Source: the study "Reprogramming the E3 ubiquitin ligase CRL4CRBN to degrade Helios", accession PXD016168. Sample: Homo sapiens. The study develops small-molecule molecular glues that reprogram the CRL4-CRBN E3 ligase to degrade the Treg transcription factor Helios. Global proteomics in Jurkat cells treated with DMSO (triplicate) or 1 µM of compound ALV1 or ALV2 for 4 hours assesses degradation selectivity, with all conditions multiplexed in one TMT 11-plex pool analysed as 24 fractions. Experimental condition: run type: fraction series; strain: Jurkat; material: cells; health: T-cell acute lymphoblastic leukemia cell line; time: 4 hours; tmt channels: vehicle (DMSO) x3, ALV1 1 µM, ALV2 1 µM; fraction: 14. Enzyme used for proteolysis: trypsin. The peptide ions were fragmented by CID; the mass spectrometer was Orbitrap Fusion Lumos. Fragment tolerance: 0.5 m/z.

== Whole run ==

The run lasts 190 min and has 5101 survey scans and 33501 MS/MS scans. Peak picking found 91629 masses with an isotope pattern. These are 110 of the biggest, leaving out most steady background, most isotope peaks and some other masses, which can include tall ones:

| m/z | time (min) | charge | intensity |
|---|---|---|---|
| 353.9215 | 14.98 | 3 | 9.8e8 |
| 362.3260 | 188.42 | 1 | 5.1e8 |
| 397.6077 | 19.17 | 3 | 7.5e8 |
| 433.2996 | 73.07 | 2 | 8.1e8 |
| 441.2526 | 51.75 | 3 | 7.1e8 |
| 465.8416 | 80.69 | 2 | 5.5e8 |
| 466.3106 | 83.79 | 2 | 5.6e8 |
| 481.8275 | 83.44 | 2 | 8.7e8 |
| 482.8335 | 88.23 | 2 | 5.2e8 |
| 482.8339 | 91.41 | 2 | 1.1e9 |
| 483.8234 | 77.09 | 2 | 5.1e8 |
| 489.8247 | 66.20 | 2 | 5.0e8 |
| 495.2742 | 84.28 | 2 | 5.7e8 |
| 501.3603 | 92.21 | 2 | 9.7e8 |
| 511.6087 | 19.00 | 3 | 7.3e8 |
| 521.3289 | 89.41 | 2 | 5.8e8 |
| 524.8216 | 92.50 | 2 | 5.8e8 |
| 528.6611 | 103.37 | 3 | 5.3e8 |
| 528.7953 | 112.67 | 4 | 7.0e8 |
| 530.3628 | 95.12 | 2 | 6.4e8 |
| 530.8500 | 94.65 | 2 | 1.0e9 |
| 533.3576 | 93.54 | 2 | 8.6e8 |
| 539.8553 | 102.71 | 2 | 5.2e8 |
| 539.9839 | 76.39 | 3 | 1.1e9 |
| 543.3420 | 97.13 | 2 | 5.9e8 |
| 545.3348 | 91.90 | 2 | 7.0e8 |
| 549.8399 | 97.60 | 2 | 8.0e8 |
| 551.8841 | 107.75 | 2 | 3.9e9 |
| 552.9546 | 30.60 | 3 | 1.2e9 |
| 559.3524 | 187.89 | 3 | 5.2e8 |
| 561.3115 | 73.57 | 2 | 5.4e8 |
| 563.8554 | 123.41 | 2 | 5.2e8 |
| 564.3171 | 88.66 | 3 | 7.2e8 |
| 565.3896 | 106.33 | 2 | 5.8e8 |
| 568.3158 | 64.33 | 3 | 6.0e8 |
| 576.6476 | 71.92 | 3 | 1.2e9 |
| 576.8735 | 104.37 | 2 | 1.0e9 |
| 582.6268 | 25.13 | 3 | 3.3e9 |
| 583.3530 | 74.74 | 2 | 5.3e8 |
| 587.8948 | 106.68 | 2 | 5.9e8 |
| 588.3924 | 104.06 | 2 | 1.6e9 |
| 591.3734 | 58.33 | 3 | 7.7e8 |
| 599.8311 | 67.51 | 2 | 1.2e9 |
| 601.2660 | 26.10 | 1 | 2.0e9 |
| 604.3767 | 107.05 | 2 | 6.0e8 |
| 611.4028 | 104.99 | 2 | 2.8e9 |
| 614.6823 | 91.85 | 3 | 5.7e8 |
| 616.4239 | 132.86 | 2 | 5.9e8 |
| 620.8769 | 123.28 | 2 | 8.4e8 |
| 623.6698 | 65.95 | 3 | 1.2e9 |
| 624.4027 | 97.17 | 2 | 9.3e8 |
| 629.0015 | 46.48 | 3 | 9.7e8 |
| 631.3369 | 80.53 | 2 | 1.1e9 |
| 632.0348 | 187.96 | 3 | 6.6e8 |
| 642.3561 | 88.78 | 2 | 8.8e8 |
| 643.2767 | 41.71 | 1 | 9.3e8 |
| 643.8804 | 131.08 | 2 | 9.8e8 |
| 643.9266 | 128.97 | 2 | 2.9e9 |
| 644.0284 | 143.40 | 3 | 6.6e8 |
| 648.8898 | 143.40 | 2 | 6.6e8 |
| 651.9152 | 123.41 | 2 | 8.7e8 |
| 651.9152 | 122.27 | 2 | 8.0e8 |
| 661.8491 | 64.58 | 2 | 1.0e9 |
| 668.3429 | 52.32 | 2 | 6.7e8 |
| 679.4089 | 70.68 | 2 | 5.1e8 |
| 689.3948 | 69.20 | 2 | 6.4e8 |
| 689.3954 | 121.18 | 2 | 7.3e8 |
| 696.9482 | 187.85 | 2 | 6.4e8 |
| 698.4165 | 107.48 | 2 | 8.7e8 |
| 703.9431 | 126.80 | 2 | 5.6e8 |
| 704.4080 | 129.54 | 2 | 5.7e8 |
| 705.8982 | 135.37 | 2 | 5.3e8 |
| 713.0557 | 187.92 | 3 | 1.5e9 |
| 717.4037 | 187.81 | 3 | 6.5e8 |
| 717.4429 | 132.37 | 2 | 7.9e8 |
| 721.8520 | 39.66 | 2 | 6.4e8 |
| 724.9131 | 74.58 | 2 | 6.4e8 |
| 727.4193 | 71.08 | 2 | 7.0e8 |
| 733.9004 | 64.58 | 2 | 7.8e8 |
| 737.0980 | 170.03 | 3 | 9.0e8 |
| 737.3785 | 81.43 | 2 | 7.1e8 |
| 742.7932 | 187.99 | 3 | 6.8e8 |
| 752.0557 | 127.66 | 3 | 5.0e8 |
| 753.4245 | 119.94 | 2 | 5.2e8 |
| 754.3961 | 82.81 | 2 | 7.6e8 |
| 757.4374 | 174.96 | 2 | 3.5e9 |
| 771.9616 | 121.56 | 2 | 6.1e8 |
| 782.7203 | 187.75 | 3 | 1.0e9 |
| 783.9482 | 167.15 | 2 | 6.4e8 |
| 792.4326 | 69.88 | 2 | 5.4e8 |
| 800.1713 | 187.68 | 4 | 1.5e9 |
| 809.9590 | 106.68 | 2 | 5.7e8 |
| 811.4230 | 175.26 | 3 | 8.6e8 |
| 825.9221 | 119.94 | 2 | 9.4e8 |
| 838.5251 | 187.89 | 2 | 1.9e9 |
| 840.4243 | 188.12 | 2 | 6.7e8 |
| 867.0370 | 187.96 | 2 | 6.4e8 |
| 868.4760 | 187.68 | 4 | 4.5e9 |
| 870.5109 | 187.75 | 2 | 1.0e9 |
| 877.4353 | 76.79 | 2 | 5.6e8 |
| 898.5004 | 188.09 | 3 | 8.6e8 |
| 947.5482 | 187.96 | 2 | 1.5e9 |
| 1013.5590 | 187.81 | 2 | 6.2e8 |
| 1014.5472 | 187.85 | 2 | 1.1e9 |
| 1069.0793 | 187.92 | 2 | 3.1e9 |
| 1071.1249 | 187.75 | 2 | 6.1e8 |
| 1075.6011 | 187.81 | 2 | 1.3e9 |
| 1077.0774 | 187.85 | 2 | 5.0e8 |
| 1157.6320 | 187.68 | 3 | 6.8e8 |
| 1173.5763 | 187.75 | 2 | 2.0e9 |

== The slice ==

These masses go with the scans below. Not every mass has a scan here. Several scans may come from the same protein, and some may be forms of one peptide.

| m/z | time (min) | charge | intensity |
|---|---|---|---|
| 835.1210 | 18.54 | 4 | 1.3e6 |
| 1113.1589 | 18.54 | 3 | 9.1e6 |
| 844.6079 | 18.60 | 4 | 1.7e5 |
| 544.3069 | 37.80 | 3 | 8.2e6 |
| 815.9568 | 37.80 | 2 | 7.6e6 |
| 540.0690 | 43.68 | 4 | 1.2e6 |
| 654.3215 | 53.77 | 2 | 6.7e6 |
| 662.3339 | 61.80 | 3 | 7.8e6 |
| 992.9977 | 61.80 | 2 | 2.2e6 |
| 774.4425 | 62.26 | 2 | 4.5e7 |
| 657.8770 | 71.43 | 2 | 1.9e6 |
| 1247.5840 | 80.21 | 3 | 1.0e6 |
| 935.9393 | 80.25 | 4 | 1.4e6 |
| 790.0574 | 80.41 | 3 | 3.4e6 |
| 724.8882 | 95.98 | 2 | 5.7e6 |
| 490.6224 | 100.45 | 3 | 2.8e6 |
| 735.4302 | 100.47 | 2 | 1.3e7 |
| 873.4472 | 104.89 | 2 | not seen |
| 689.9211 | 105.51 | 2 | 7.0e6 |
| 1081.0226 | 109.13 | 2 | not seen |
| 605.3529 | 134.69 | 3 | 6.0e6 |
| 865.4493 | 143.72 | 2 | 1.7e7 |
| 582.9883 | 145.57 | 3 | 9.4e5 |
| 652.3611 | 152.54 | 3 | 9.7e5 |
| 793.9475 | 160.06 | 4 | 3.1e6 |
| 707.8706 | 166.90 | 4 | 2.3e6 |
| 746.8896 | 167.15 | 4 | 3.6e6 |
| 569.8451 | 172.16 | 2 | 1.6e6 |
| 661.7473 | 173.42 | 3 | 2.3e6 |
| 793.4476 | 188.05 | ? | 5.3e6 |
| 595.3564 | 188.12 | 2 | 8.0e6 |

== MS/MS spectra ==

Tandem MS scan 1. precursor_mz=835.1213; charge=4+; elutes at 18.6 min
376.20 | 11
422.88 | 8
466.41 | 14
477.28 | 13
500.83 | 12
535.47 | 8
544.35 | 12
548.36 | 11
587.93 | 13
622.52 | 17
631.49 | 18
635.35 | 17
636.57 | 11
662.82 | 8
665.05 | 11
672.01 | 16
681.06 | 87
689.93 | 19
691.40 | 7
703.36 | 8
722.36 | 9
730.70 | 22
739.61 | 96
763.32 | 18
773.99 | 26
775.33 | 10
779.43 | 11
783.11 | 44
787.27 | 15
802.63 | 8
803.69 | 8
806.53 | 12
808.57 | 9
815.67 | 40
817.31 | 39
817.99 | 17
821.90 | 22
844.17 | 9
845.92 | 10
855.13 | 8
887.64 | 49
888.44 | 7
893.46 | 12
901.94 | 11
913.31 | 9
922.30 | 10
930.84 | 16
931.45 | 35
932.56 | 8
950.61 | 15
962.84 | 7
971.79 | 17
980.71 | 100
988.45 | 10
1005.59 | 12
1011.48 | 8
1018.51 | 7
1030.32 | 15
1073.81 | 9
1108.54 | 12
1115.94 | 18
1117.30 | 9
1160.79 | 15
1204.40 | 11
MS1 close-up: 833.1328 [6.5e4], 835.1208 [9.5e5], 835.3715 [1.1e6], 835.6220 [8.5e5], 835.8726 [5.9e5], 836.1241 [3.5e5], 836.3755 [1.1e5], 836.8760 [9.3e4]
Candidate sequences: {"(tmt)-GSQGGGGGGSSSSSVVSSGGDEGYGTGGGGSSATSGGR": "99%"}
From: Zinc finger protein AEBP2 (AEBP2, Q6ZN18)
Ions assigned:
m/z 376.20: y4
m/z 422.88: b9²⁺
m/z 477.28: y5
m/z 548.36: y6
m/z 635.35: y7
m/z 665.05: y16²⁺
m/z 722.36: y8
m/z 739.61: b16²⁺
m/z 779.43: y9
m/z 783.11: b17²⁺
m/z 787.27: b8 or y18²⁺
m/z 815.67: y19²⁺
m/z 844.17: y20²⁺
m/z 855.13: b19²⁺
m/z 887.64: y21²⁺
m/z 893.46: y11
m/z 930.84: y22²⁺
m/z 931.45: b10
m/z 932.56: b10+i
m/z 950.61: y12
m/z 980.71: y23²⁺
m/z 1005.59: b22²⁺
m/z 1018.51: b11
m/z 1030.32: y24²⁺
m/z 1073.81: y25²⁺
m/z 1108.54: y14
m/z 1117.30: y26²⁺
m/z 1160.79: y27²⁺
m/z 1204.40: y28²⁺

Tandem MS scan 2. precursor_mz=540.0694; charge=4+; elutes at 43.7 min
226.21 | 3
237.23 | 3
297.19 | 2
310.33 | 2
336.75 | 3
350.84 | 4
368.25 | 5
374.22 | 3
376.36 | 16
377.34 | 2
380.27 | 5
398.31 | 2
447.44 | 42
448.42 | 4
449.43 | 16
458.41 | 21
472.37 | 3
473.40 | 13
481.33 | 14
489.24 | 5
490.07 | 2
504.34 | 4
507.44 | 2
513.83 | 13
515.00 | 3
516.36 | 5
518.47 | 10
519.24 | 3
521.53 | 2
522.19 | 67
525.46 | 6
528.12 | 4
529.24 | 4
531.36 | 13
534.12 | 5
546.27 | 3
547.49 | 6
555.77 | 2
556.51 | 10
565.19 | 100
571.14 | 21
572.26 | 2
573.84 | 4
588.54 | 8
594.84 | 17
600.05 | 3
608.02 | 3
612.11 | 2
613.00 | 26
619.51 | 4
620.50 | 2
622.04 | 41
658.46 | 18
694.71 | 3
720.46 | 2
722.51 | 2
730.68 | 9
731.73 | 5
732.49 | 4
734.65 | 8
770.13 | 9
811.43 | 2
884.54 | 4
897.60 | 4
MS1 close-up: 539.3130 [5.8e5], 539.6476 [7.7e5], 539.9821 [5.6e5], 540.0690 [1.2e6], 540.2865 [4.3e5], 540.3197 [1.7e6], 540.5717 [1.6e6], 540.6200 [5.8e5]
Candidate sequences: {"(tmt)-HHPVTVQTIPQATAAK(tmt)": "99%"}
From: Centrosomal protein POC5 (POC5, Q8NA72)
Ions assigned:
m/z 376.36: y1
m/z 377.34: y1+i
m/z 447.44: y2
m/z 448.42: y2+i
m/z 458.41: y7²⁺
m/z 504.34: b2
m/z 513.83: b12³⁺
m/z 518.47: y3
m/z 556.51: b8-H2O²⁺ or y9-H2O²⁺
m/z 565.19: y9²⁺ or b8²⁺
m/z 571.14: b14³⁺
m/z 594.84: b15³⁺
m/z 613.00: b9-H2O²⁺
m/z 619.51: y4
m/z 620.50: y4+i
m/z 622.04: b9²⁺
m/z 734.65: b11²⁺
m/z 770.13: b12²⁺ or y13-H2O²⁺
m/z 897.60: y7-H2O

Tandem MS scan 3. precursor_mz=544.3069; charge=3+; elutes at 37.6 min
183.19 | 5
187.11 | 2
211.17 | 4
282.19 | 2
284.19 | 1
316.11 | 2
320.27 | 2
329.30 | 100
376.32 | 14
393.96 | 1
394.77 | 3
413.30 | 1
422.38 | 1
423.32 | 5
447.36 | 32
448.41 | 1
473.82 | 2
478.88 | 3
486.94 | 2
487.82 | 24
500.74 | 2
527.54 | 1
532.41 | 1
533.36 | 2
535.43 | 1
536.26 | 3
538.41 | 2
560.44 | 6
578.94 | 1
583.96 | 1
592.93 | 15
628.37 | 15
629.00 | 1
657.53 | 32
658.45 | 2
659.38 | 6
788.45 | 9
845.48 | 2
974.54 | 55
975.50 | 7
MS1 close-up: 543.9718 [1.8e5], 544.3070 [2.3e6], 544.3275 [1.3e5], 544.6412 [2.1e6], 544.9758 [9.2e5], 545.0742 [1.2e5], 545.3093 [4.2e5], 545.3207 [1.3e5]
Candidate sequences: {"(tmt)-AETQEGEPIAK(tmt)": "99%"}
From: Peptidyl-prolyl cis-trans isomerase E (PPIE, Q9UNP9)
Ions assigned:
m/z 329.30: y4²⁺
m/z 376.32: y1
m/z 394.77: b5²⁺
m/z 423.32: b6²⁺
m/z 447.36: y2
m/z 448.41: y2+i
m/z 478.88: b7-H2O²⁺
m/z 487.82: b7²⁺
m/z 536.26: b8²⁺
m/z 560.44: y3
m/z 592.93: b9²⁺
m/z 628.37: b10²⁺
m/z 657.53: y4
m/z 658.45: y4+i
m/z 659.38: b4
m/z 788.45: b5
m/z 845.48: b6
m/z 974.54: b7
m/z 975.50: b7+i

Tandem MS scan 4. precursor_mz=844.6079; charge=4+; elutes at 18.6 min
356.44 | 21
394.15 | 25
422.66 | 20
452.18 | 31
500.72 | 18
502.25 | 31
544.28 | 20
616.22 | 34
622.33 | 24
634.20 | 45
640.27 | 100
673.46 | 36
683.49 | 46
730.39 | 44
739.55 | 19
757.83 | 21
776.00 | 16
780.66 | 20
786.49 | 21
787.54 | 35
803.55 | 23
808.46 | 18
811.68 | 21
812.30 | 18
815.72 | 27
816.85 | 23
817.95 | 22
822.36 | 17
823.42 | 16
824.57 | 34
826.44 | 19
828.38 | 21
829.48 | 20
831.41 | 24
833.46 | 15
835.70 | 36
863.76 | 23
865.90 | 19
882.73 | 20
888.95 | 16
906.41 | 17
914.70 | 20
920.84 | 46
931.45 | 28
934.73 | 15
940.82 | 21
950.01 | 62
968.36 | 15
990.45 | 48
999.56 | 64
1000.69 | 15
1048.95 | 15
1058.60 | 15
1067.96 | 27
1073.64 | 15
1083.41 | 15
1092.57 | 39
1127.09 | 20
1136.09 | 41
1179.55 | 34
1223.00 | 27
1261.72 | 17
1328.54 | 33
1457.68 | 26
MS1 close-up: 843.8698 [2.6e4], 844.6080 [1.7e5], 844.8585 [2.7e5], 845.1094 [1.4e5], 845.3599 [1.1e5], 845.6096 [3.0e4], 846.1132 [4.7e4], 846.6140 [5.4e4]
Candidate sequences: unidentified

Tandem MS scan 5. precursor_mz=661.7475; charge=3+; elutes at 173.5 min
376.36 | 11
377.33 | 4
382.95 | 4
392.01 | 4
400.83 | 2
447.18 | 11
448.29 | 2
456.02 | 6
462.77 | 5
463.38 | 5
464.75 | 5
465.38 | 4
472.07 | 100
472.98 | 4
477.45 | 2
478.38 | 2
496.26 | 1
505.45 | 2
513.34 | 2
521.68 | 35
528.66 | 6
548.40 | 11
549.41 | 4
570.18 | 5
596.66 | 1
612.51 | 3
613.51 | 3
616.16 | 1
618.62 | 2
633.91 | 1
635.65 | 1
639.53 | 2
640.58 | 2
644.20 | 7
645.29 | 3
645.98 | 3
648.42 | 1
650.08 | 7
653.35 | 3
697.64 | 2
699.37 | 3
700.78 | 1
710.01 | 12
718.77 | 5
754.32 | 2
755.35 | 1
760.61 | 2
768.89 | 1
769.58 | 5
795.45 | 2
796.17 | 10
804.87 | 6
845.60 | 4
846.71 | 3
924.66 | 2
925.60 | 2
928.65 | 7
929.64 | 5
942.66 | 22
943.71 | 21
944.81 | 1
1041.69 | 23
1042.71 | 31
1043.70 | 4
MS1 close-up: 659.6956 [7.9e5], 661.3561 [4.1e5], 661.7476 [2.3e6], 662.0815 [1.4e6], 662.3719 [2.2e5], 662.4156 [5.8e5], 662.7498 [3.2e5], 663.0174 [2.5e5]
Candidate sequences: {"(tmt)-GLIVSTQLPPSLTAK(tmt)": "99%"}
From: BLOC-3 complex member HPS4 (HPS4, Q9NQG7)
Ions assigned:
m/z 376.36: y1
m/z 447.18: y2
m/z 448.29: y2+i
m/z 472.07: y7²⁺
m/z 513.34: b3
m/z 521.68: b8²⁺
m/z 548.40: y3
m/z 549.41: y3+i
m/z 612.51: b4
m/z 845.60: y6
m/z 846.71: y6+i
m/z 928.65: b7
m/z 929.64: b7+i
m/z 942.66: y7
m/z 1041.69: b8

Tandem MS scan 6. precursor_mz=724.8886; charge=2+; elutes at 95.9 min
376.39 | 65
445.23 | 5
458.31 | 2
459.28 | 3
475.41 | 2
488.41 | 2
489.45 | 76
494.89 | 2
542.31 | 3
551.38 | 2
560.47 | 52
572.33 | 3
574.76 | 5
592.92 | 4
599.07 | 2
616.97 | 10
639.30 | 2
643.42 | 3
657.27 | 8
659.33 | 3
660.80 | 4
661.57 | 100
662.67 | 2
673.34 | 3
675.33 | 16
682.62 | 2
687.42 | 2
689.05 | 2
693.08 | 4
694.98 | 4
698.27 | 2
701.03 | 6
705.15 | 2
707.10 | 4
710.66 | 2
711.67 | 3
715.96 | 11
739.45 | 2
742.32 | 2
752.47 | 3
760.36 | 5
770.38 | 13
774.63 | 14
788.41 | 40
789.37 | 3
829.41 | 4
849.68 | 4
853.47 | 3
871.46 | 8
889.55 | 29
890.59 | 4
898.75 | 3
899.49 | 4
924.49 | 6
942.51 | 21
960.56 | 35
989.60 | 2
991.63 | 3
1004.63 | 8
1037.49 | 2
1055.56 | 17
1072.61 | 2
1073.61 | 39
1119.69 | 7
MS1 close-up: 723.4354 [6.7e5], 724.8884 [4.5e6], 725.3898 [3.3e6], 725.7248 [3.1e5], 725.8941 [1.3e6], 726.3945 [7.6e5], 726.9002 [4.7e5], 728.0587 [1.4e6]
Candidate sequences: {"TDLDDDITALK(tmt)": "99%"}
From: Parafibromin (CDC73, Q6P1J9)
Ions assigned:
m/z 376.39: y1
m/z 445.23: b4
m/z 489.45: y2
m/z 542.31: b5-H2O
m/z 560.47: y3
m/z 616.97: y9²⁺
m/z 643.42: y4-H2O
m/z 657.27: b6-H2O
m/z 661.57: y4
m/z 662.67: y4+i
m/z 675.33: b6
m/z 715.96: precursor-H2O²⁺
m/z 770.38: b7-H2O
m/z 774.63: y5
m/z 788.41: b7
m/z 789.37: b7+i
m/z 871.46: b8-H2O
m/z 889.55: y6 or b8
m/z 942.51: b9-H2O
m/z 960.56: b9
m/z 1004.63: y7
m/z 1055.56: b10-H2O
m/z 1073.61: b10
m/z 1119.69: y8

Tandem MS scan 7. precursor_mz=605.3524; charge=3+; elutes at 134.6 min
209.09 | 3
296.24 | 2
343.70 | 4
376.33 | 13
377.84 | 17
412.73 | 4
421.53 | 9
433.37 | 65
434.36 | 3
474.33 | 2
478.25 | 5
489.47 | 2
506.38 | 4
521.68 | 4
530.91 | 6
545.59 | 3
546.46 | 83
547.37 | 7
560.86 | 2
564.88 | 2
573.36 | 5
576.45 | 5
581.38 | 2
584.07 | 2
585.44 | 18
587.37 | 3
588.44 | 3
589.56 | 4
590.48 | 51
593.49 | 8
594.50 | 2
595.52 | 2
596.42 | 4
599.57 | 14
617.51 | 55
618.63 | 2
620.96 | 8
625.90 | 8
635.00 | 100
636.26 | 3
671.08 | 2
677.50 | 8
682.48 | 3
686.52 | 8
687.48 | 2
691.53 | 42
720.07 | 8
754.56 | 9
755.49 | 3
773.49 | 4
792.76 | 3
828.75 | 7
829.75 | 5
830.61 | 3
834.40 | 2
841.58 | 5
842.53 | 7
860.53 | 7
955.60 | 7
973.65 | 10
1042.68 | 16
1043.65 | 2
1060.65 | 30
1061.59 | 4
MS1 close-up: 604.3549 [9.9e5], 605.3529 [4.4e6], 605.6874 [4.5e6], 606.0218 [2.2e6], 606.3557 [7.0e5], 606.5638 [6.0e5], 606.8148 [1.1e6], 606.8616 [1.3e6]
Candidate sequences: {"(tmt)-DEVISSLSHAIGK(tmt)": "99%"}
From: Centrosomal protein POC5 (POC5, Q8NA72)
Ions assigned:
m/z 376.33: y1
m/z 377.84: y5²⁺
m/z 421.53: y6²⁺
m/z 433.37: y2
m/z 434.36: y2+i
m/z 474.33: b2
m/z 530.91: b8²⁺
m/z 546.46: y3
m/z 547.37: y3+i
m/z 573.36: b3
m/z 590.48: b9-H2O²⁺
m/z 617.51: y4
m/z 618.63: y4+i
m/z 625.90: b10-H2O²⁺
m/z 635.00: b10²⁺
m/z 671.08: y11²⁺
m/z 686.52: b4
m/z 687.48: b4+i
m/z 691.53: b11²⁺
m/z 720.07: b12²⁺
m/z 754.56: y5
m/z 773.49: b5
m/z 841.58: y6
m/z 842.53: b6-H2O
m/z 860.53: b6
m/z 955.60: b7-H2O
m/z 973.65: b7
m/z 1042.68: b8-H2O
m/z 1043.65: b8-H2O+i
m/z 1060.65: b8
m/z 1061.59: b8+i

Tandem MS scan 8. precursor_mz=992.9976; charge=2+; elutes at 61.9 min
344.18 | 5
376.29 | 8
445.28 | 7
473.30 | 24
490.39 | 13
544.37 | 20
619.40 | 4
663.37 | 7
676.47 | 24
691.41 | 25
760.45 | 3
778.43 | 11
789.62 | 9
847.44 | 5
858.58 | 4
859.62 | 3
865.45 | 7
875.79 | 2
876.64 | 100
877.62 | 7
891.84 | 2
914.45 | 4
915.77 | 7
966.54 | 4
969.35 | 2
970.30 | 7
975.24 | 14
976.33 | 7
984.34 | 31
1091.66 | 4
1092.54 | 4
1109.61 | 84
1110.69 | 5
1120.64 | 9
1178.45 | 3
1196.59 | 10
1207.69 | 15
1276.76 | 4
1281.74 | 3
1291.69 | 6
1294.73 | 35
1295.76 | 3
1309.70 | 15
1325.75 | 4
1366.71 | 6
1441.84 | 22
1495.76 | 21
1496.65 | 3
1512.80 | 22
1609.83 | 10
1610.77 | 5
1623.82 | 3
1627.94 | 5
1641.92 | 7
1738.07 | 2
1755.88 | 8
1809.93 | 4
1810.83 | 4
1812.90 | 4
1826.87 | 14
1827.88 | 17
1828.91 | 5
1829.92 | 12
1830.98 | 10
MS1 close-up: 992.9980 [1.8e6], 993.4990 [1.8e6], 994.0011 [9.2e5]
Candidate sequences: {"(tmt)-NEAFSSEDSLGENK(tmt)": "99%"}
From: N-acetyltransferase ESCO2 (ESCO2, Q56NI9)
Ions assigned:
m/z 344.18: b1
m/z 376.29: y1
m/z 445.28: a2
m/z 473.30: b2
m/z 490.39: y2
m/z 544.37: b3
m/z 619.40: y3
m/z 663.37: a4
m/z 676.47: y4
m/z 691.41: b4
m/z 760.45: b5-H2O
m/z 778.43: b5
m/z 789.62: y5
m/z 847.44: b6-H2O
m/z 858.58: y6-H2O
m/z 865.45: b6
m/z 876.64: y6
m/z 877.62: y6+i
m/z 966.54: a7
m/z 984.34: precursor-H2O²⁺
m/z 1091.66: b8-H2O
m/z 1092.54: b8-NH3
m/z 1109.61: b8
m/z 1110.69: b8+i
m/z 1120.64: y8
m/z 1178.45: b9-H2O
m/z 1196.59: b9
m/z 1207.69: y9
m/z 1276.76: y10-H2O
m/z 1281.74: a10
m/z 1291.69: b10-H2O
m/z 1294.73: y10
m/z 1295.76: y10+i
m/z 1309.70: b10
m/z 1366.71: b11
m/z 1441.84: y11
m/z 1495.76: b12
m/z 1496.65: b12+i
m/z 1512.80: y12
m/z 1609.83: b13
m/z 1610.77: b13+i
m/z 1623.82: y13-H2O
m/z 1641.92: y13

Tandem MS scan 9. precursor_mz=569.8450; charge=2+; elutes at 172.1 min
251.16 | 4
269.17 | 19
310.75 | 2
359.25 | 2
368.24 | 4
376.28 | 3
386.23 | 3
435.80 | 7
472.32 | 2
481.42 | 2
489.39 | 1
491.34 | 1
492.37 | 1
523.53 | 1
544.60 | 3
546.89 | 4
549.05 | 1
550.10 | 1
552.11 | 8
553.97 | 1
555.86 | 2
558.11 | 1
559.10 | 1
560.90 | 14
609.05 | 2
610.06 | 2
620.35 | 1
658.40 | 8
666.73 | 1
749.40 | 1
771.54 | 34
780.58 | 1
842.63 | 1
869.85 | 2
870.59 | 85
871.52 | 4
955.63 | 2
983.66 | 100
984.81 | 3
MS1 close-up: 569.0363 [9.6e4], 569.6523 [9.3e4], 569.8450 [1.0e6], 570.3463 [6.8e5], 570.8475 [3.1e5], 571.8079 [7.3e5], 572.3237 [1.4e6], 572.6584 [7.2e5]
Candidate sequences: {"(tmt)-ELWLVIH": "99%"}
From: Cytochrome b5 type B (CYB5B, O43169)
Ions assigned:
m/z 251.16: y2-H2O
m/z 269.17: y2
m/z 368.24: y3
m/z 472.32: b2
m/z 560.90: precursor-H2O²⁺
m/z 658.40: b3
m/z 771.54: b4
m/z 870.59: b5
m/z 871.52: b5+i
m/z 955.63: a6
m/z 983.66: b6
m/z 984.81: b6+i

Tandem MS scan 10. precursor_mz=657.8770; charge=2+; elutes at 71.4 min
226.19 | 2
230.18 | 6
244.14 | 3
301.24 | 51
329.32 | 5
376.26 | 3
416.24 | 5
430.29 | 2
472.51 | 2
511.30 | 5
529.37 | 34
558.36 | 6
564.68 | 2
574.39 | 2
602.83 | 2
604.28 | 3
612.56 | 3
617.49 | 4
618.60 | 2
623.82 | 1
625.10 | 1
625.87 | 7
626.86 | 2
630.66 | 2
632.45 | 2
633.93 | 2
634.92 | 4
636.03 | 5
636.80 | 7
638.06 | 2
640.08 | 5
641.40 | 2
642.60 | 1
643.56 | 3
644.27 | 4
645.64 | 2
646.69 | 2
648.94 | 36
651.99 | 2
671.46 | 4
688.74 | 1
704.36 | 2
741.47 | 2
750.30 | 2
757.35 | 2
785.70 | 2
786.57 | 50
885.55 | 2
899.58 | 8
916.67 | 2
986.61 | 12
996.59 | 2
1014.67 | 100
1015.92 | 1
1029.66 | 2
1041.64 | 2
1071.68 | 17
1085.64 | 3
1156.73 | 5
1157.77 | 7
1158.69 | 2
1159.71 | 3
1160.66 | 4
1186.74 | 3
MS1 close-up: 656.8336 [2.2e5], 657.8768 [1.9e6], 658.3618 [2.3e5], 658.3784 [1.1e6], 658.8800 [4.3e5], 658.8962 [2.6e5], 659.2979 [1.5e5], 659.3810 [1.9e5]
Candidate sequences: no confident match

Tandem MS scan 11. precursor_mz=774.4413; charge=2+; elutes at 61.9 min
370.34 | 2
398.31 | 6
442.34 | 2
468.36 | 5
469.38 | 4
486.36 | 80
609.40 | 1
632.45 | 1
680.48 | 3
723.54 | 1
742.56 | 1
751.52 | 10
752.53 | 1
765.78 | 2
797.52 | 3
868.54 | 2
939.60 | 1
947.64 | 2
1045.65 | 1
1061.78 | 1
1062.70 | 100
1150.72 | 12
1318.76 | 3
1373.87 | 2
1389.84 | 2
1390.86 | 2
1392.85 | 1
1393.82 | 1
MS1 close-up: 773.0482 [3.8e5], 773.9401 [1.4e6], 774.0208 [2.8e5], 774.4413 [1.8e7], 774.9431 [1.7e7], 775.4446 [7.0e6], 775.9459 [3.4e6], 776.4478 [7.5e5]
Candidate sequences: {"(tmt)-PAPNAAPVDPTLR": "99%"}
From: Parafibromin (CDC73, Q6P1J9)
Ions assigned:
m/z 370.34: a2
m/z 398.31: b2
m/z 468.36: y4-H2O
m/z 486.36: y4
m/z 609.40: b4
m/z 680.48: b5
m/z 751.52: b6
m/z 752.53: b6+i
m/z 765.78: precursor-H2O²⁺
m/z 797.52: y7
m/z 947.64: b8
m/z 1045.65: b9-NH3
m/z 1062.70: b9
m/z 1150.72: y11
m/z 1373.87: b12

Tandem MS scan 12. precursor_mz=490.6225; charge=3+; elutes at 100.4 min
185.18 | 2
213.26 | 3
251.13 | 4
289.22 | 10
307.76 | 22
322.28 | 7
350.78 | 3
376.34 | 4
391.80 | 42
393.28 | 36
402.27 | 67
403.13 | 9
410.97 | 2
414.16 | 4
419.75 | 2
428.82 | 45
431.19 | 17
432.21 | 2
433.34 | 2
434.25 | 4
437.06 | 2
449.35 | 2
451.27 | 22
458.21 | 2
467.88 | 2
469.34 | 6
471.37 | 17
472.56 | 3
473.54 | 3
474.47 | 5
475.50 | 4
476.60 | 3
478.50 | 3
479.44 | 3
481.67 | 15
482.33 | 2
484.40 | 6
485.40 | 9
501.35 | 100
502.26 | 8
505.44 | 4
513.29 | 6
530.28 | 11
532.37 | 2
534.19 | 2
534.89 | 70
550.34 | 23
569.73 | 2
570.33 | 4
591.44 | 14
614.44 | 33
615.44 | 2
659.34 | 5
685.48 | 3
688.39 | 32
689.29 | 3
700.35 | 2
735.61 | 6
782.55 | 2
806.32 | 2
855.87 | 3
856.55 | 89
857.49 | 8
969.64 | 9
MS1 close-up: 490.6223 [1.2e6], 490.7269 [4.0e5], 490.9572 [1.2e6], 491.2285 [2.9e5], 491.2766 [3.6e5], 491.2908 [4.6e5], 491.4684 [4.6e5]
Candidate sequences: {"(tmt)-LETDPAIVINR": "99%"}
From: Phosphopantothenate--cysteine ligase (PPCS, Q9HAB8)
Ions assigned:
m/z 289.22: y2
m/z 307.76: y5²⁺
m/z 391.80: y7²⁺
m/z 393.28: b5²⁺
m/z 402.27: y3
m/z 403.13: y3+i
m/z 428.82: b6²⁺
m/z 485.40: b7²⁺
m/z 501.35: y4
m/z 502.26: y4+i
m/z 534.89: b8²⁺
m/z 591.44: b9²⁺
m/z 614.44: y5
m/z 615.44: y5+i
m/z 685.48: y6
m/z 688.39: b4
m/z 689.29: b4+i
m/z 782.55: y7
m/z 856.55: b6
m/z 857.49: b6+i
m/z 969.64: b7

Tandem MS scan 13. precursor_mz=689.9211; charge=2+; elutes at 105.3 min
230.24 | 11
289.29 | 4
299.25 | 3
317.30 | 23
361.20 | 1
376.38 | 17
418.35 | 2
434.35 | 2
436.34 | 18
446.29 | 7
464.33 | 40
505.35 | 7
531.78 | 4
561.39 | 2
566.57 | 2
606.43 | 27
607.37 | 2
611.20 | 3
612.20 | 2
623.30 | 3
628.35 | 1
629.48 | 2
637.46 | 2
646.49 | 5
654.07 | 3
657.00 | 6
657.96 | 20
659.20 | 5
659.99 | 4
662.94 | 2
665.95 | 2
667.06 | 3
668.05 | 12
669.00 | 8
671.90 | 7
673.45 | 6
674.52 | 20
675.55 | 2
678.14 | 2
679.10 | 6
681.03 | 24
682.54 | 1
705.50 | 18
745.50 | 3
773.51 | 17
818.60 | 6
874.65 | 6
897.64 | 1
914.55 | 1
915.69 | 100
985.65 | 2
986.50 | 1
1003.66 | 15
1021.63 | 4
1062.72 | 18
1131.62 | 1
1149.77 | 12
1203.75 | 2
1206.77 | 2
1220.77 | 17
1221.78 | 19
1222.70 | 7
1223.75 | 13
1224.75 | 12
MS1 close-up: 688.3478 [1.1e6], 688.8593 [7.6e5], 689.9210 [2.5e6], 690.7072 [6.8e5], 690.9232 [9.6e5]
Candidate sequences: {"(tmt)-SFPIVTEK(tmt)": "99%"}
From: N-acetyltransferase ESCO2 (ESCO2, Q56NI9)
Ions assigned:
m/z 289.29: a1
m/z 317.30: b1
m/z 376.38: y1
m/z 436.34: a2
m/z 446.29: b2-H2O
m/z 464.33: b2
m/z 505.35: y2
m/z 561.39: b3
m/z 606.43: y3
m/z 607.37: y3+i
m/z 646.49: a4
m/z 674.52: b4
m/z 675.55: b4+i
m/z 681.03: precursor-H2O²⁺
m/z 705.50: y4
m/z 745.50: a5
m/z 773.51: b5
m/z 818.60: y5
m/z 874.65: b6
m/z 897.64: y6-H2O
m/z 915.69: y6
m/z 985.65: b7-H2O
m/z 1003.66: b7
m/z 1062.72: y7

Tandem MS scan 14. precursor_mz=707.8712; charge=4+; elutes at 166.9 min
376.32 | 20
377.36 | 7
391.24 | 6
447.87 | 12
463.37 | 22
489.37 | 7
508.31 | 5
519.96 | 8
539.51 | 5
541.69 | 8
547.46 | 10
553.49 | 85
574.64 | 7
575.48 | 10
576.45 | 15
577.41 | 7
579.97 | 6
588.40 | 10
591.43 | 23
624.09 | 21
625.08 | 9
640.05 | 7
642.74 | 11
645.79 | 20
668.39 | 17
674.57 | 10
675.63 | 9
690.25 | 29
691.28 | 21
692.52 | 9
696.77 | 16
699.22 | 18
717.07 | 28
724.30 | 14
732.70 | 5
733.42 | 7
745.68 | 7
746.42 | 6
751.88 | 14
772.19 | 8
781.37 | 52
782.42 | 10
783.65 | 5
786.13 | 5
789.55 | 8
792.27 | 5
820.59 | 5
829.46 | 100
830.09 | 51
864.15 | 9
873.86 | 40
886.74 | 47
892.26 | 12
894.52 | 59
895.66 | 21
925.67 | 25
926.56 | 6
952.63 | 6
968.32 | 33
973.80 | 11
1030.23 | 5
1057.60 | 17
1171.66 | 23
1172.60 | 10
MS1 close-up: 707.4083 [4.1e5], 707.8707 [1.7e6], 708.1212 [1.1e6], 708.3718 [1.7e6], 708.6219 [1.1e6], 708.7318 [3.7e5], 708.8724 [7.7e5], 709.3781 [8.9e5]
Candidate sequences: {"(tmt)-DYC(cam)ILYNPQWAHLPHDLSK(tmt)": "99%"}
From: Signal peptide peptidase-like 2B (SPPL2B, Q8TCT7)
Ions assigned:
m/z 376.32: y1
m/z 377.36: y1+i
m/z 463.37: y2
m/z 508.31: b2
m/z 519.96: y7²⁺
m/z 553.49: y12³⁺
m/z 576.45: y3
m/z 577.41: y3+i
m/z 588.40: y8²⁺
m/z 591.43: y13³⁺
m/z 624.09: y9²⁺
m/z 645.79: y14³⁺
m/z 668.39: b3
m/z 699.22: b9²⁺
m/z 717.07: y10²⁺
m/z 781.37: b4 or y11²⁺
m/z 820.59: y12-H2O²⁺
m/z 829.46: y12²⁺
m/z 886.74: y13²⁺
m/z 894.52: b5
m/z 895.66: b5+i
m/z 925.67: y6
m/z 926.56: y6+i
m/z 952.63: b13²⁺
m/z 968.32: y14²⁺
m/z 1057.60: b6
m/z 1171.66: b7
m/z 1172.60: b7+i

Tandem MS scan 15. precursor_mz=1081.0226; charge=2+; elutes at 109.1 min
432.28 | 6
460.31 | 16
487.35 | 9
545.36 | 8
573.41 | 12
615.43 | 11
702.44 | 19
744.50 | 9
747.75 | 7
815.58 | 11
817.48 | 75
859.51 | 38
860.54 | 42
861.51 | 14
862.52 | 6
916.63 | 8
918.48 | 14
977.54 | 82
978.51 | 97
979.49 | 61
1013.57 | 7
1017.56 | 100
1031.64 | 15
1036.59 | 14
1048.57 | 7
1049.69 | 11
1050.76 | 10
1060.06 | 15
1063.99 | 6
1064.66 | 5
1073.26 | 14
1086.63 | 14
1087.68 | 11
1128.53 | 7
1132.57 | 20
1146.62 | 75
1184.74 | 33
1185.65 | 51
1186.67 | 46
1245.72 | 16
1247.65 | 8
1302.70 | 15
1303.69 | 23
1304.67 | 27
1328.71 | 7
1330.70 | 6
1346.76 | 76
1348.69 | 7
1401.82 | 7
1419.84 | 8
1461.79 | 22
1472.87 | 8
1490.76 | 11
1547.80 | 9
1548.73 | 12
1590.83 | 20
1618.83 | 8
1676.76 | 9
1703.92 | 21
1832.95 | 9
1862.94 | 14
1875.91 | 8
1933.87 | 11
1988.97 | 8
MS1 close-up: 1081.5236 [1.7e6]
Candidate sequences: {"(tmt)-AWQC(cam)SDVPEPAVC(cam)GISR": "90%"}
From: N-acetyltransferase ESCO2 (ESCO2, Q56NI9)
Ions assigned:
m/z 432.28: y4
m/z 487.35: b2
m/z 615.43: b3
m/z 744.50: y7-H2O
m/z 859.51: y8
m/z 977.54: b6
m/z 1048.57: a7
m/z 1184.74: y11
m/z 1302.70: b9

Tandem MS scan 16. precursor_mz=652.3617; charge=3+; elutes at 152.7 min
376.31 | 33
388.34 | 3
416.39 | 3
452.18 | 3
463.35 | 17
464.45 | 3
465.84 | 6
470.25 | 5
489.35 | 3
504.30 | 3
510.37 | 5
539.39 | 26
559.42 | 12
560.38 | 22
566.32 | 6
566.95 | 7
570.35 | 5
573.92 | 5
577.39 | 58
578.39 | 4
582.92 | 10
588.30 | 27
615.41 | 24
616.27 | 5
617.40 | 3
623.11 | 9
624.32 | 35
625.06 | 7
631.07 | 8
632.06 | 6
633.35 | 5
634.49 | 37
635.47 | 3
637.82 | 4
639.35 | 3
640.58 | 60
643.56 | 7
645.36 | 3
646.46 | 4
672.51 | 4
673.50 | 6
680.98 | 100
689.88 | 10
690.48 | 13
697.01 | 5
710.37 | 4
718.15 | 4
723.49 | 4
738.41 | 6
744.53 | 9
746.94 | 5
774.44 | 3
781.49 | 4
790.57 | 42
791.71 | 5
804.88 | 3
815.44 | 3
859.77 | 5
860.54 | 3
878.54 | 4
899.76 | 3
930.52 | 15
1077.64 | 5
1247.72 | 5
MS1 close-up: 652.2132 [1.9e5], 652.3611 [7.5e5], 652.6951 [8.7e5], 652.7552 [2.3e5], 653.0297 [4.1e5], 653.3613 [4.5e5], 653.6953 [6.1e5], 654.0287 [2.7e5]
Candidate sequences: {"(tmt)-C(cam)GIALGEFSTLNSK(tmt)": "99%"}
From: ATPase family AAA domain-containing protein 5 (ATAD5, Q96QE3)
Ions assigned:
m/z 376.31: y1
m/z 463.35: y2
m/z 464.45: y2+i
m/z 465.84: b7²⁺
m/z 539.39: b8²⁺
m/z 559.42: y3-H2O
m/z 560.38: b3
m/z 577.39: y3
m/z 578.39: y3+i
m/z 582.92: b9²⁺
m/z 624.32: b10-H2O²⁺
m/z 633.35: b10²⁺
m/z 672.51: y4-H2O
m/z 680.98: b11-H2O²⁺
m/z 690.48: y4
m/z 744.53: b5
m/z 790.57: b13²⁺
m/z 878.54: y6
m/z 930.52: b7
m/z 1077.64: b8
m/z 1247.72: b10-H2O

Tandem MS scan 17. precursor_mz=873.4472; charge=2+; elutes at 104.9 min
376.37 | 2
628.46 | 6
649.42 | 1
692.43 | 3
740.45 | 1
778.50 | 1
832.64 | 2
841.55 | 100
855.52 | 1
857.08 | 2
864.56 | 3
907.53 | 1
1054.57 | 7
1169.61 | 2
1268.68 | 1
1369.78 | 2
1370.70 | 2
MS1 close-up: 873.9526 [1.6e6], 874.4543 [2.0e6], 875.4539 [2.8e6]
Candidate sequences: {"(tmt)-M(ox)TVDFEEC(cam)LK(tmt)": "90%"}
From: Arf-GAP with coiled-coil, ANK repeat and PH domain-containing protein 2 (ACAP2, Q15057)
Ions assigned:
m/z 376.37: y1
m/z 649.42: y3
m/z 692.43: b4
m/z 778.50: y4
m/z 864.56: precursor-H2O²⁺
m/z 1054.57: y6
m/z 1370.70: b9

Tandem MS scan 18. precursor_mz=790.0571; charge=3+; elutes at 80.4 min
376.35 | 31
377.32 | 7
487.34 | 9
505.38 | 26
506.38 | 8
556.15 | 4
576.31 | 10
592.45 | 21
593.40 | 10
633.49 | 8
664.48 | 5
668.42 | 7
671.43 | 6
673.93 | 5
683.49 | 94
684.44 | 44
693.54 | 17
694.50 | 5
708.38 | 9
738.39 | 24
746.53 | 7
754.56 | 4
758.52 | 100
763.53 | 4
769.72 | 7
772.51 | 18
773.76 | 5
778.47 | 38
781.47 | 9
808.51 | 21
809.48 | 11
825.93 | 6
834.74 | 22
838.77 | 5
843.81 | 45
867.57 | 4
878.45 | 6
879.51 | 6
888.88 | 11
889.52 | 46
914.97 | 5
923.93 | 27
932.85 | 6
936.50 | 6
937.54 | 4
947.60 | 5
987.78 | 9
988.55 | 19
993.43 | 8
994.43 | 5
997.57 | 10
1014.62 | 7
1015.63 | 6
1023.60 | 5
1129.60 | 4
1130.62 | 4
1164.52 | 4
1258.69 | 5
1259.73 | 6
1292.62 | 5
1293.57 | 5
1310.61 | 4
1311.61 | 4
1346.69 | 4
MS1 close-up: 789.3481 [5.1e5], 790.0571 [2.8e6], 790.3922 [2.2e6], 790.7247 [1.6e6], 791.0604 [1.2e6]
Candidate sequences: {"(tmt)-AADPVPSFDESSQDTSEK(tmt)": "99%"}
From: ATPase family AAA domain-containing protein 5 (ATAD5, Q96QE3)
Ions assigned:
m/z 376.35: y1
m/z 377.32: y1+i
m/z 487.34: b3
m/z 505.38: y2
m/z 506.38: y2+i
m/z 592.45: y3
m/z 593.40: y3+i
m/z 664.48: b11-H2O²⁺
m/z 683.49: b5
m/z 684.44: b5+i
m/z 693.54: y4
m/z 694.50: y4+i
m/z 808.51: y5
m/z 809.48: y5+i
m/z 843.81: y13²⁺
m/z 867.57: b7
m/z 888.88: b15²⁺
m/z 936.50: y6
m/z 937.54: y6+i
m/z 1014.62: b8
m/z 1023.60: y7
m/z 1129.60: b9
m/z 1258.69: b10

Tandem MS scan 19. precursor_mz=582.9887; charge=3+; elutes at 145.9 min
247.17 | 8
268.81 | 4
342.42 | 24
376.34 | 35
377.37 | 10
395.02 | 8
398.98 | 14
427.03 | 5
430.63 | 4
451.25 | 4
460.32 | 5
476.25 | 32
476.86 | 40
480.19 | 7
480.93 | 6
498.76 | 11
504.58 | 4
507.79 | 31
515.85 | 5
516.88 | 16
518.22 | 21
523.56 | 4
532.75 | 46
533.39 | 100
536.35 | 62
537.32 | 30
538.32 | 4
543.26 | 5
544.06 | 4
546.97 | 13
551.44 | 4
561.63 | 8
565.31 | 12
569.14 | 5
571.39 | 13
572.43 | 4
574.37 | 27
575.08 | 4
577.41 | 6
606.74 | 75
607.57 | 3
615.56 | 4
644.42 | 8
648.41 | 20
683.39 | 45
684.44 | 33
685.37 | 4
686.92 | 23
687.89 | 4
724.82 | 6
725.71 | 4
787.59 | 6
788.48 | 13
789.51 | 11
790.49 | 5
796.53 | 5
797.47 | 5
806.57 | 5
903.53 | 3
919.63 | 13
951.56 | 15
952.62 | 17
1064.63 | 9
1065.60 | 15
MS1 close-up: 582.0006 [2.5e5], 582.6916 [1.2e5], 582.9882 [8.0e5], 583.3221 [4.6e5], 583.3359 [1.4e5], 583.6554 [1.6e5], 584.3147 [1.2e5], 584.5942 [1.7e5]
Candidate sequences: {"(tmt)-SATGEIYLFC(cam)K(tmt)": "99%"}
From: Phospholipid-transporting ATPase IH (ATP11A, P98196)
Ions assigned:
m/z 268.81: y2²⁺
m/z 342.42: y3²⁺
m/z 376.34: y1
m/z 377.37: y1+i
m/z 398.98: y4²⁺
m/z 476.25: b7²⁺
m/z 532.75: b8²⁺
m/z 536.35: y2
m/z 606.74: b9²⁺
m/z 683.39: y3
m/z 788.48: b6
m/z 796.53: y4
m/z 951.56: b7
m/z 1064.63: b8

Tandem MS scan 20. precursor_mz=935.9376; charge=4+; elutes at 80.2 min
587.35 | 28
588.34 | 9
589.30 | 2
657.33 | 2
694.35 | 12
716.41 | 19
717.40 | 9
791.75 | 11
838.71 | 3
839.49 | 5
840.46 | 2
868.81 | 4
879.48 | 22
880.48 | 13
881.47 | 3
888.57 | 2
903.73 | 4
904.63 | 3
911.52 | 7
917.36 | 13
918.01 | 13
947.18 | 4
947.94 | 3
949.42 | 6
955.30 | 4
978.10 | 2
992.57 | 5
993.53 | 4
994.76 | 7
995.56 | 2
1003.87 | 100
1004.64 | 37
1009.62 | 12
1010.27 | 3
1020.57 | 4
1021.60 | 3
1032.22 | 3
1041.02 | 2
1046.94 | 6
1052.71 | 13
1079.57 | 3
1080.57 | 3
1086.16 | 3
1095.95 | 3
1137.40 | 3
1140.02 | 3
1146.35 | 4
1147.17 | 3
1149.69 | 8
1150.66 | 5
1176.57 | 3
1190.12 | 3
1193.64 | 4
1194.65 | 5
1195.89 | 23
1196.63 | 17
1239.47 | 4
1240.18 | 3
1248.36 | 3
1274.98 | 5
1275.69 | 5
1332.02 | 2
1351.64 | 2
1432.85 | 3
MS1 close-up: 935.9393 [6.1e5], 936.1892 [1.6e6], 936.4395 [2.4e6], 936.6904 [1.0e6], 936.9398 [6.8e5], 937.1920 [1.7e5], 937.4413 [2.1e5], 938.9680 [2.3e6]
Candidate sequences: {"(tmt)-SNDSGIQQSSDDGRESLPSTVSANSLYEPEGER": "99%"}
From: Arf-GAP with coiled-coil, ANK repeat and PH domain-containing protein 2 (ACAP2, Q15057)
Ions assigned:
m/z 587.35: y5
m/z 588.34: y5+i
m/z 716.41: y6
m/z 717.40: y6+i
m/z 879.48: y7
m/z 880.48: y7+i
m/z 947.18: b16²⁺
m/z 992.57: y8
m/z 993.53: y8+i
m/z 1003.87: b17²⁺
m/z 1079.57: y9
m/z 1193.64: y10
m/z 1195.89: b21²⁺
m/z 1351.64: y12

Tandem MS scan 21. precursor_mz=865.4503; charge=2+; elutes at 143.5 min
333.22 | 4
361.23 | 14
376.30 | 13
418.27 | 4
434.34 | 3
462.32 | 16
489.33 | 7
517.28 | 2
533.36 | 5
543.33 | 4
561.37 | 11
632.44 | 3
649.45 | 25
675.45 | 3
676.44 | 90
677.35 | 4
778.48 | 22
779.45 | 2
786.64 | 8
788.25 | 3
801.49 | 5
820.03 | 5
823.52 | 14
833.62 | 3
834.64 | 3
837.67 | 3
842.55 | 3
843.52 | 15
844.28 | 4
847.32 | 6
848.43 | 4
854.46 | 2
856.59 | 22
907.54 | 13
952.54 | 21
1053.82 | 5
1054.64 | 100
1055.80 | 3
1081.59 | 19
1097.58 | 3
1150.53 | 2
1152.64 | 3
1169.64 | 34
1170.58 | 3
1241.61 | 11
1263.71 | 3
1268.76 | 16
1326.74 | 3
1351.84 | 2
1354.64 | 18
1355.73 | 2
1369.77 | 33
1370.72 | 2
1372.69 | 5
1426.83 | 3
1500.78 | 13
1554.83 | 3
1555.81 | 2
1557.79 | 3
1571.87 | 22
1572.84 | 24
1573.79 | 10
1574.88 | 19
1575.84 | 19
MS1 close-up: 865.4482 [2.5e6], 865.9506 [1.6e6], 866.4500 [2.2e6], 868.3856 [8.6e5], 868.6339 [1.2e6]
Relative to scan 17, the neutral mass is about 15.99 Da lighter. Recurring here: that scan's y1, y3, y4 and y6. Shifted by that mass: scan 17's b4 to 676.44, b9 to 1354.64.
Candidate sequences: {"(tmt)-MTVDFEEC(cam)LK(tmt)": "99%"}
From: Arf-GAP with coiled-coil, ANK repeat and PH domain-containing protein 2 (ACAP2, Q15057)
Ions assigned:
m/z 333.22: a1
m/z 361.23: b1
m/z 376.30: y1
m/z 434.34: a2
m/z 462.32: b2
m/z 489.33: y2
m/z 533.36: a3
m/z 543.33: b3-H2O
m/z 561.37: b3
m/z 632.44: y3-NH3
m/z 649.45: y3
m/z 676.44: b4
m/z 677.35: b4+i
m/z 778.48: y4
m/z 779.45: y4+i
m/z 823.52: b5
m/z 856.59: precursor-H2O²⁺
m/z 907.54: y5
m/z 952.54: b6
m/z 1054.64: y6
m/z 1055.80: y6+i
m/z 1081.59: b7
m/z 1152.64: y7-NH3
m/z 1169.64: y7
m/z 1170.58: y7+i
m/z 1241.61: b8
m/z 1268.76: y8
m/z 1326.74: a9
m/z 1351.84: y9-H2O
m/z 1354.64: b9
m/z 1355.73: b9+i
m/z 1369.77: y9
m/z 1370.72: y9+i

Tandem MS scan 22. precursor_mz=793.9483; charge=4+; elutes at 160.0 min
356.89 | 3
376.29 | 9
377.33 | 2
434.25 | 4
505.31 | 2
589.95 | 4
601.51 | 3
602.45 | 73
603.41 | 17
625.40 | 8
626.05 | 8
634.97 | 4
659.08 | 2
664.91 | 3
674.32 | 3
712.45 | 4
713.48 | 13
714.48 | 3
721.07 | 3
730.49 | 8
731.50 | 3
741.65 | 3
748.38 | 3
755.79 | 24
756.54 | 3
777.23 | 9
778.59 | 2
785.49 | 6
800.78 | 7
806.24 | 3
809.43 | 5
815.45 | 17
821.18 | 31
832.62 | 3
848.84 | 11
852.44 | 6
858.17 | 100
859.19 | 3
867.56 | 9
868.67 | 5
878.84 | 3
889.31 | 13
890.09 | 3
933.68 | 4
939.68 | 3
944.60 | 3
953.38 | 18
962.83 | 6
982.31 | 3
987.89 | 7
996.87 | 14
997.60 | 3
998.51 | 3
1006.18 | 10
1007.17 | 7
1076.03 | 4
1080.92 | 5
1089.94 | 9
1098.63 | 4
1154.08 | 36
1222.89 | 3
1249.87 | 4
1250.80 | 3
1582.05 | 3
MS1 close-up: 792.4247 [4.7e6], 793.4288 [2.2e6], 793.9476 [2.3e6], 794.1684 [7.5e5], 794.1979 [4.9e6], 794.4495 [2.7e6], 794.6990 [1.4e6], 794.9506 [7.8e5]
Candidate sequences: {"(tmt)-LTLRPPSLAAPYAPVQSWQHQPEK(tmt)": "99%"}
From: Ankyrin repeat and SAM domain-containing protein 1A (ANKS1A, Q92625)
Ions assigned:
m/z 376.29: y1
m/z 377.33: y1+i
m/z 434.25: y5²⁺
m/z 505.31: y2
m/z 589.95: b9²⁺
m/z 602.45: y3
m/z 603.41: y3+i
m/z 625.40: b10²⁺
m/z 634.97: y8²⁺
m/z 712.45: y4-H2O
m/z 713.48: b4 or y4-NH3
m/z 730.49: y4
m/z 731.50: y4+i
m/z 755.79: b12²⁺
m/z 815.45: b20³⁺ or y20-NH3³⁺
m/z 821.18: y20³⁺
m/z 832.62: y12²⁺
m/z 858.17: b21³⁺
m/z 867.56: y5
m/z 868.67: y5+i
m/z 889.31: b15²⁺
m/z 953.38: b16²⁺
m/z 996.87: b17²⁺
m/z 1089.94: b18²⁺ or y17²⁺
m/z 1154.08: b19²⁺
m/z 1249.87: b10

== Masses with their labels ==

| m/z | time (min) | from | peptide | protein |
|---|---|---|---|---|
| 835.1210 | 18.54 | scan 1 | (tmt)-GSQGGGGGGSSSSSVVSSGGDEGYGTGGGGSSATSGGR | AEBP2 |
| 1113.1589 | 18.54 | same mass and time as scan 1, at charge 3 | (tmt)-GSQGGGGGGSSSSSVVSSGGDEGYGTGGGGSSATSGGR | AEBP2 |
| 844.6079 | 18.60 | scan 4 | not assigned | - |
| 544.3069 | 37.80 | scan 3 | (tmt)-AETQEGEPIAK(tmt) | PPIE |
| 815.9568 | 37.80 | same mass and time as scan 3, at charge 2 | (tmt)-AETQEGEPIAK(tmt) | PPIE |
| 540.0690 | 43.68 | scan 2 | (tmt)-HHPVTVQTIPQATAAK(tmt) | POC5 |
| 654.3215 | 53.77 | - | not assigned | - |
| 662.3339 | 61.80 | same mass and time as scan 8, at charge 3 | (tmt)-NEAFSSEDSLGENK(tmt) | ESCO2 |
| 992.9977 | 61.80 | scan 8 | (tmt)-NEAFSSEDSLGENK(tmt) | ESCO2 |
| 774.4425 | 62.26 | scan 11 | (tmt)-PAPNAAPVDPTLR | CDC73 |
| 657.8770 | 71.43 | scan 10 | not assigned | - |
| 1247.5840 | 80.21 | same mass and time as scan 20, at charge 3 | (tmt)-SNDSGIQQSSDDGRESLPSTVSANSLYEPEGER | ACAP2 |
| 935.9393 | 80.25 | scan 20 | (tmt)-SNDSGIQQSSDDGRESLPSTVSANSLYEPEGER | ACAP2 |
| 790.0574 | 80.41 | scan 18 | (tmt)-AADPVPSFDESSQDTSEK(tmt) | ATAD5 |
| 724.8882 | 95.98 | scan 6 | TDLDDDITALK(tmt) | CDC73 |
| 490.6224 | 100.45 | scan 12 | (tmt)-LETDPAIVINR | PPCS |
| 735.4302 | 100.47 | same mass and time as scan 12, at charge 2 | (tmt)-LETDPAIVINR | PPCS |
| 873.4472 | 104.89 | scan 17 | (tmt)-M(ox)TVDFEEC(cam)LK(tmt) | ACAP2 |
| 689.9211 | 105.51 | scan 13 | (tmt)-SFPIVTEK(tmt) | ESCO2 |
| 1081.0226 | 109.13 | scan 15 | (tmt)-AWQC(cam)SDVPEPAVC(cam)GISR | ESCO2 |
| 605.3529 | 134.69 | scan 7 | (tmt)-DEVISSLSHAIGK(tmt) | POC5 |
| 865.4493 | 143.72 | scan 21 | (tmt)-MTVDFEEC(cam)LK(tmt) | ACAP2 |
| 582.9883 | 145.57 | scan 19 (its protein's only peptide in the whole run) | (tmt)-SATGEIYLFC(cam)K(tmt) | ATP11A (rests on one peptide) |
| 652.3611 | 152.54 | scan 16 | (tmt)-C(cam)GIALGEFSTLNSK(tmt) | ATAD5 |
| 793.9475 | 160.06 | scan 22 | (tmt)-LTLRPPSLAAPYAPVQSWQHQPEK(tmt) | ANKS1A |
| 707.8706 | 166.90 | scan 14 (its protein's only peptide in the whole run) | (tmt)-DYC(cam)ILYNPQWAHLPHDLSK(tmt) | SPPL2B (rests on one peptide) |
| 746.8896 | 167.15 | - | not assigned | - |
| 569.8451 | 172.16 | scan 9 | (tmt)-ELWLVIH | CYB5B |
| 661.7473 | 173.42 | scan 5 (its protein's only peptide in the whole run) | (tmt)-GLIVSTQLPPSLTAK(tmt) | HPS4 (rests on one peptide) |
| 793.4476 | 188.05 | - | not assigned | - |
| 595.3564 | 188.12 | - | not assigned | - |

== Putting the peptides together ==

- Scans 2 and 7: 2 peptides of Centrosomal protein POC5 (POC5, Q8NA72). These scans cover residues 229-241 and 523-538 of its 575 residues.
- Scans 6 and 11: 2 peptides of Parafibromin (CDC73, Q6P1J9). These scans cover residues 199-209 and 269-281 of its 531 residues.
- Scans 8, 13 and 15: 3 peptides of N-acetyltransferase ESCO2 (ESCO2, Q56NI9). These scans cover residues 118-125, 304-317 and 521-537 of its 601 residues.
- Scans 16 and 18: 2 peptides of ATPase family AAA domain-containing protein 5 (ATAD5, Q96QE3). These scans cover residues 806-823 and 909-922 of its 1844 residues.
- Scans 17, 20 and 21: 2 peptides of Arf-GAP with coiled-coil, ANK repeat and PH domain-containing protein 2 (ACAP2, Q15057). These scans cover residues 3-12 and 560-592 of its 778 residues.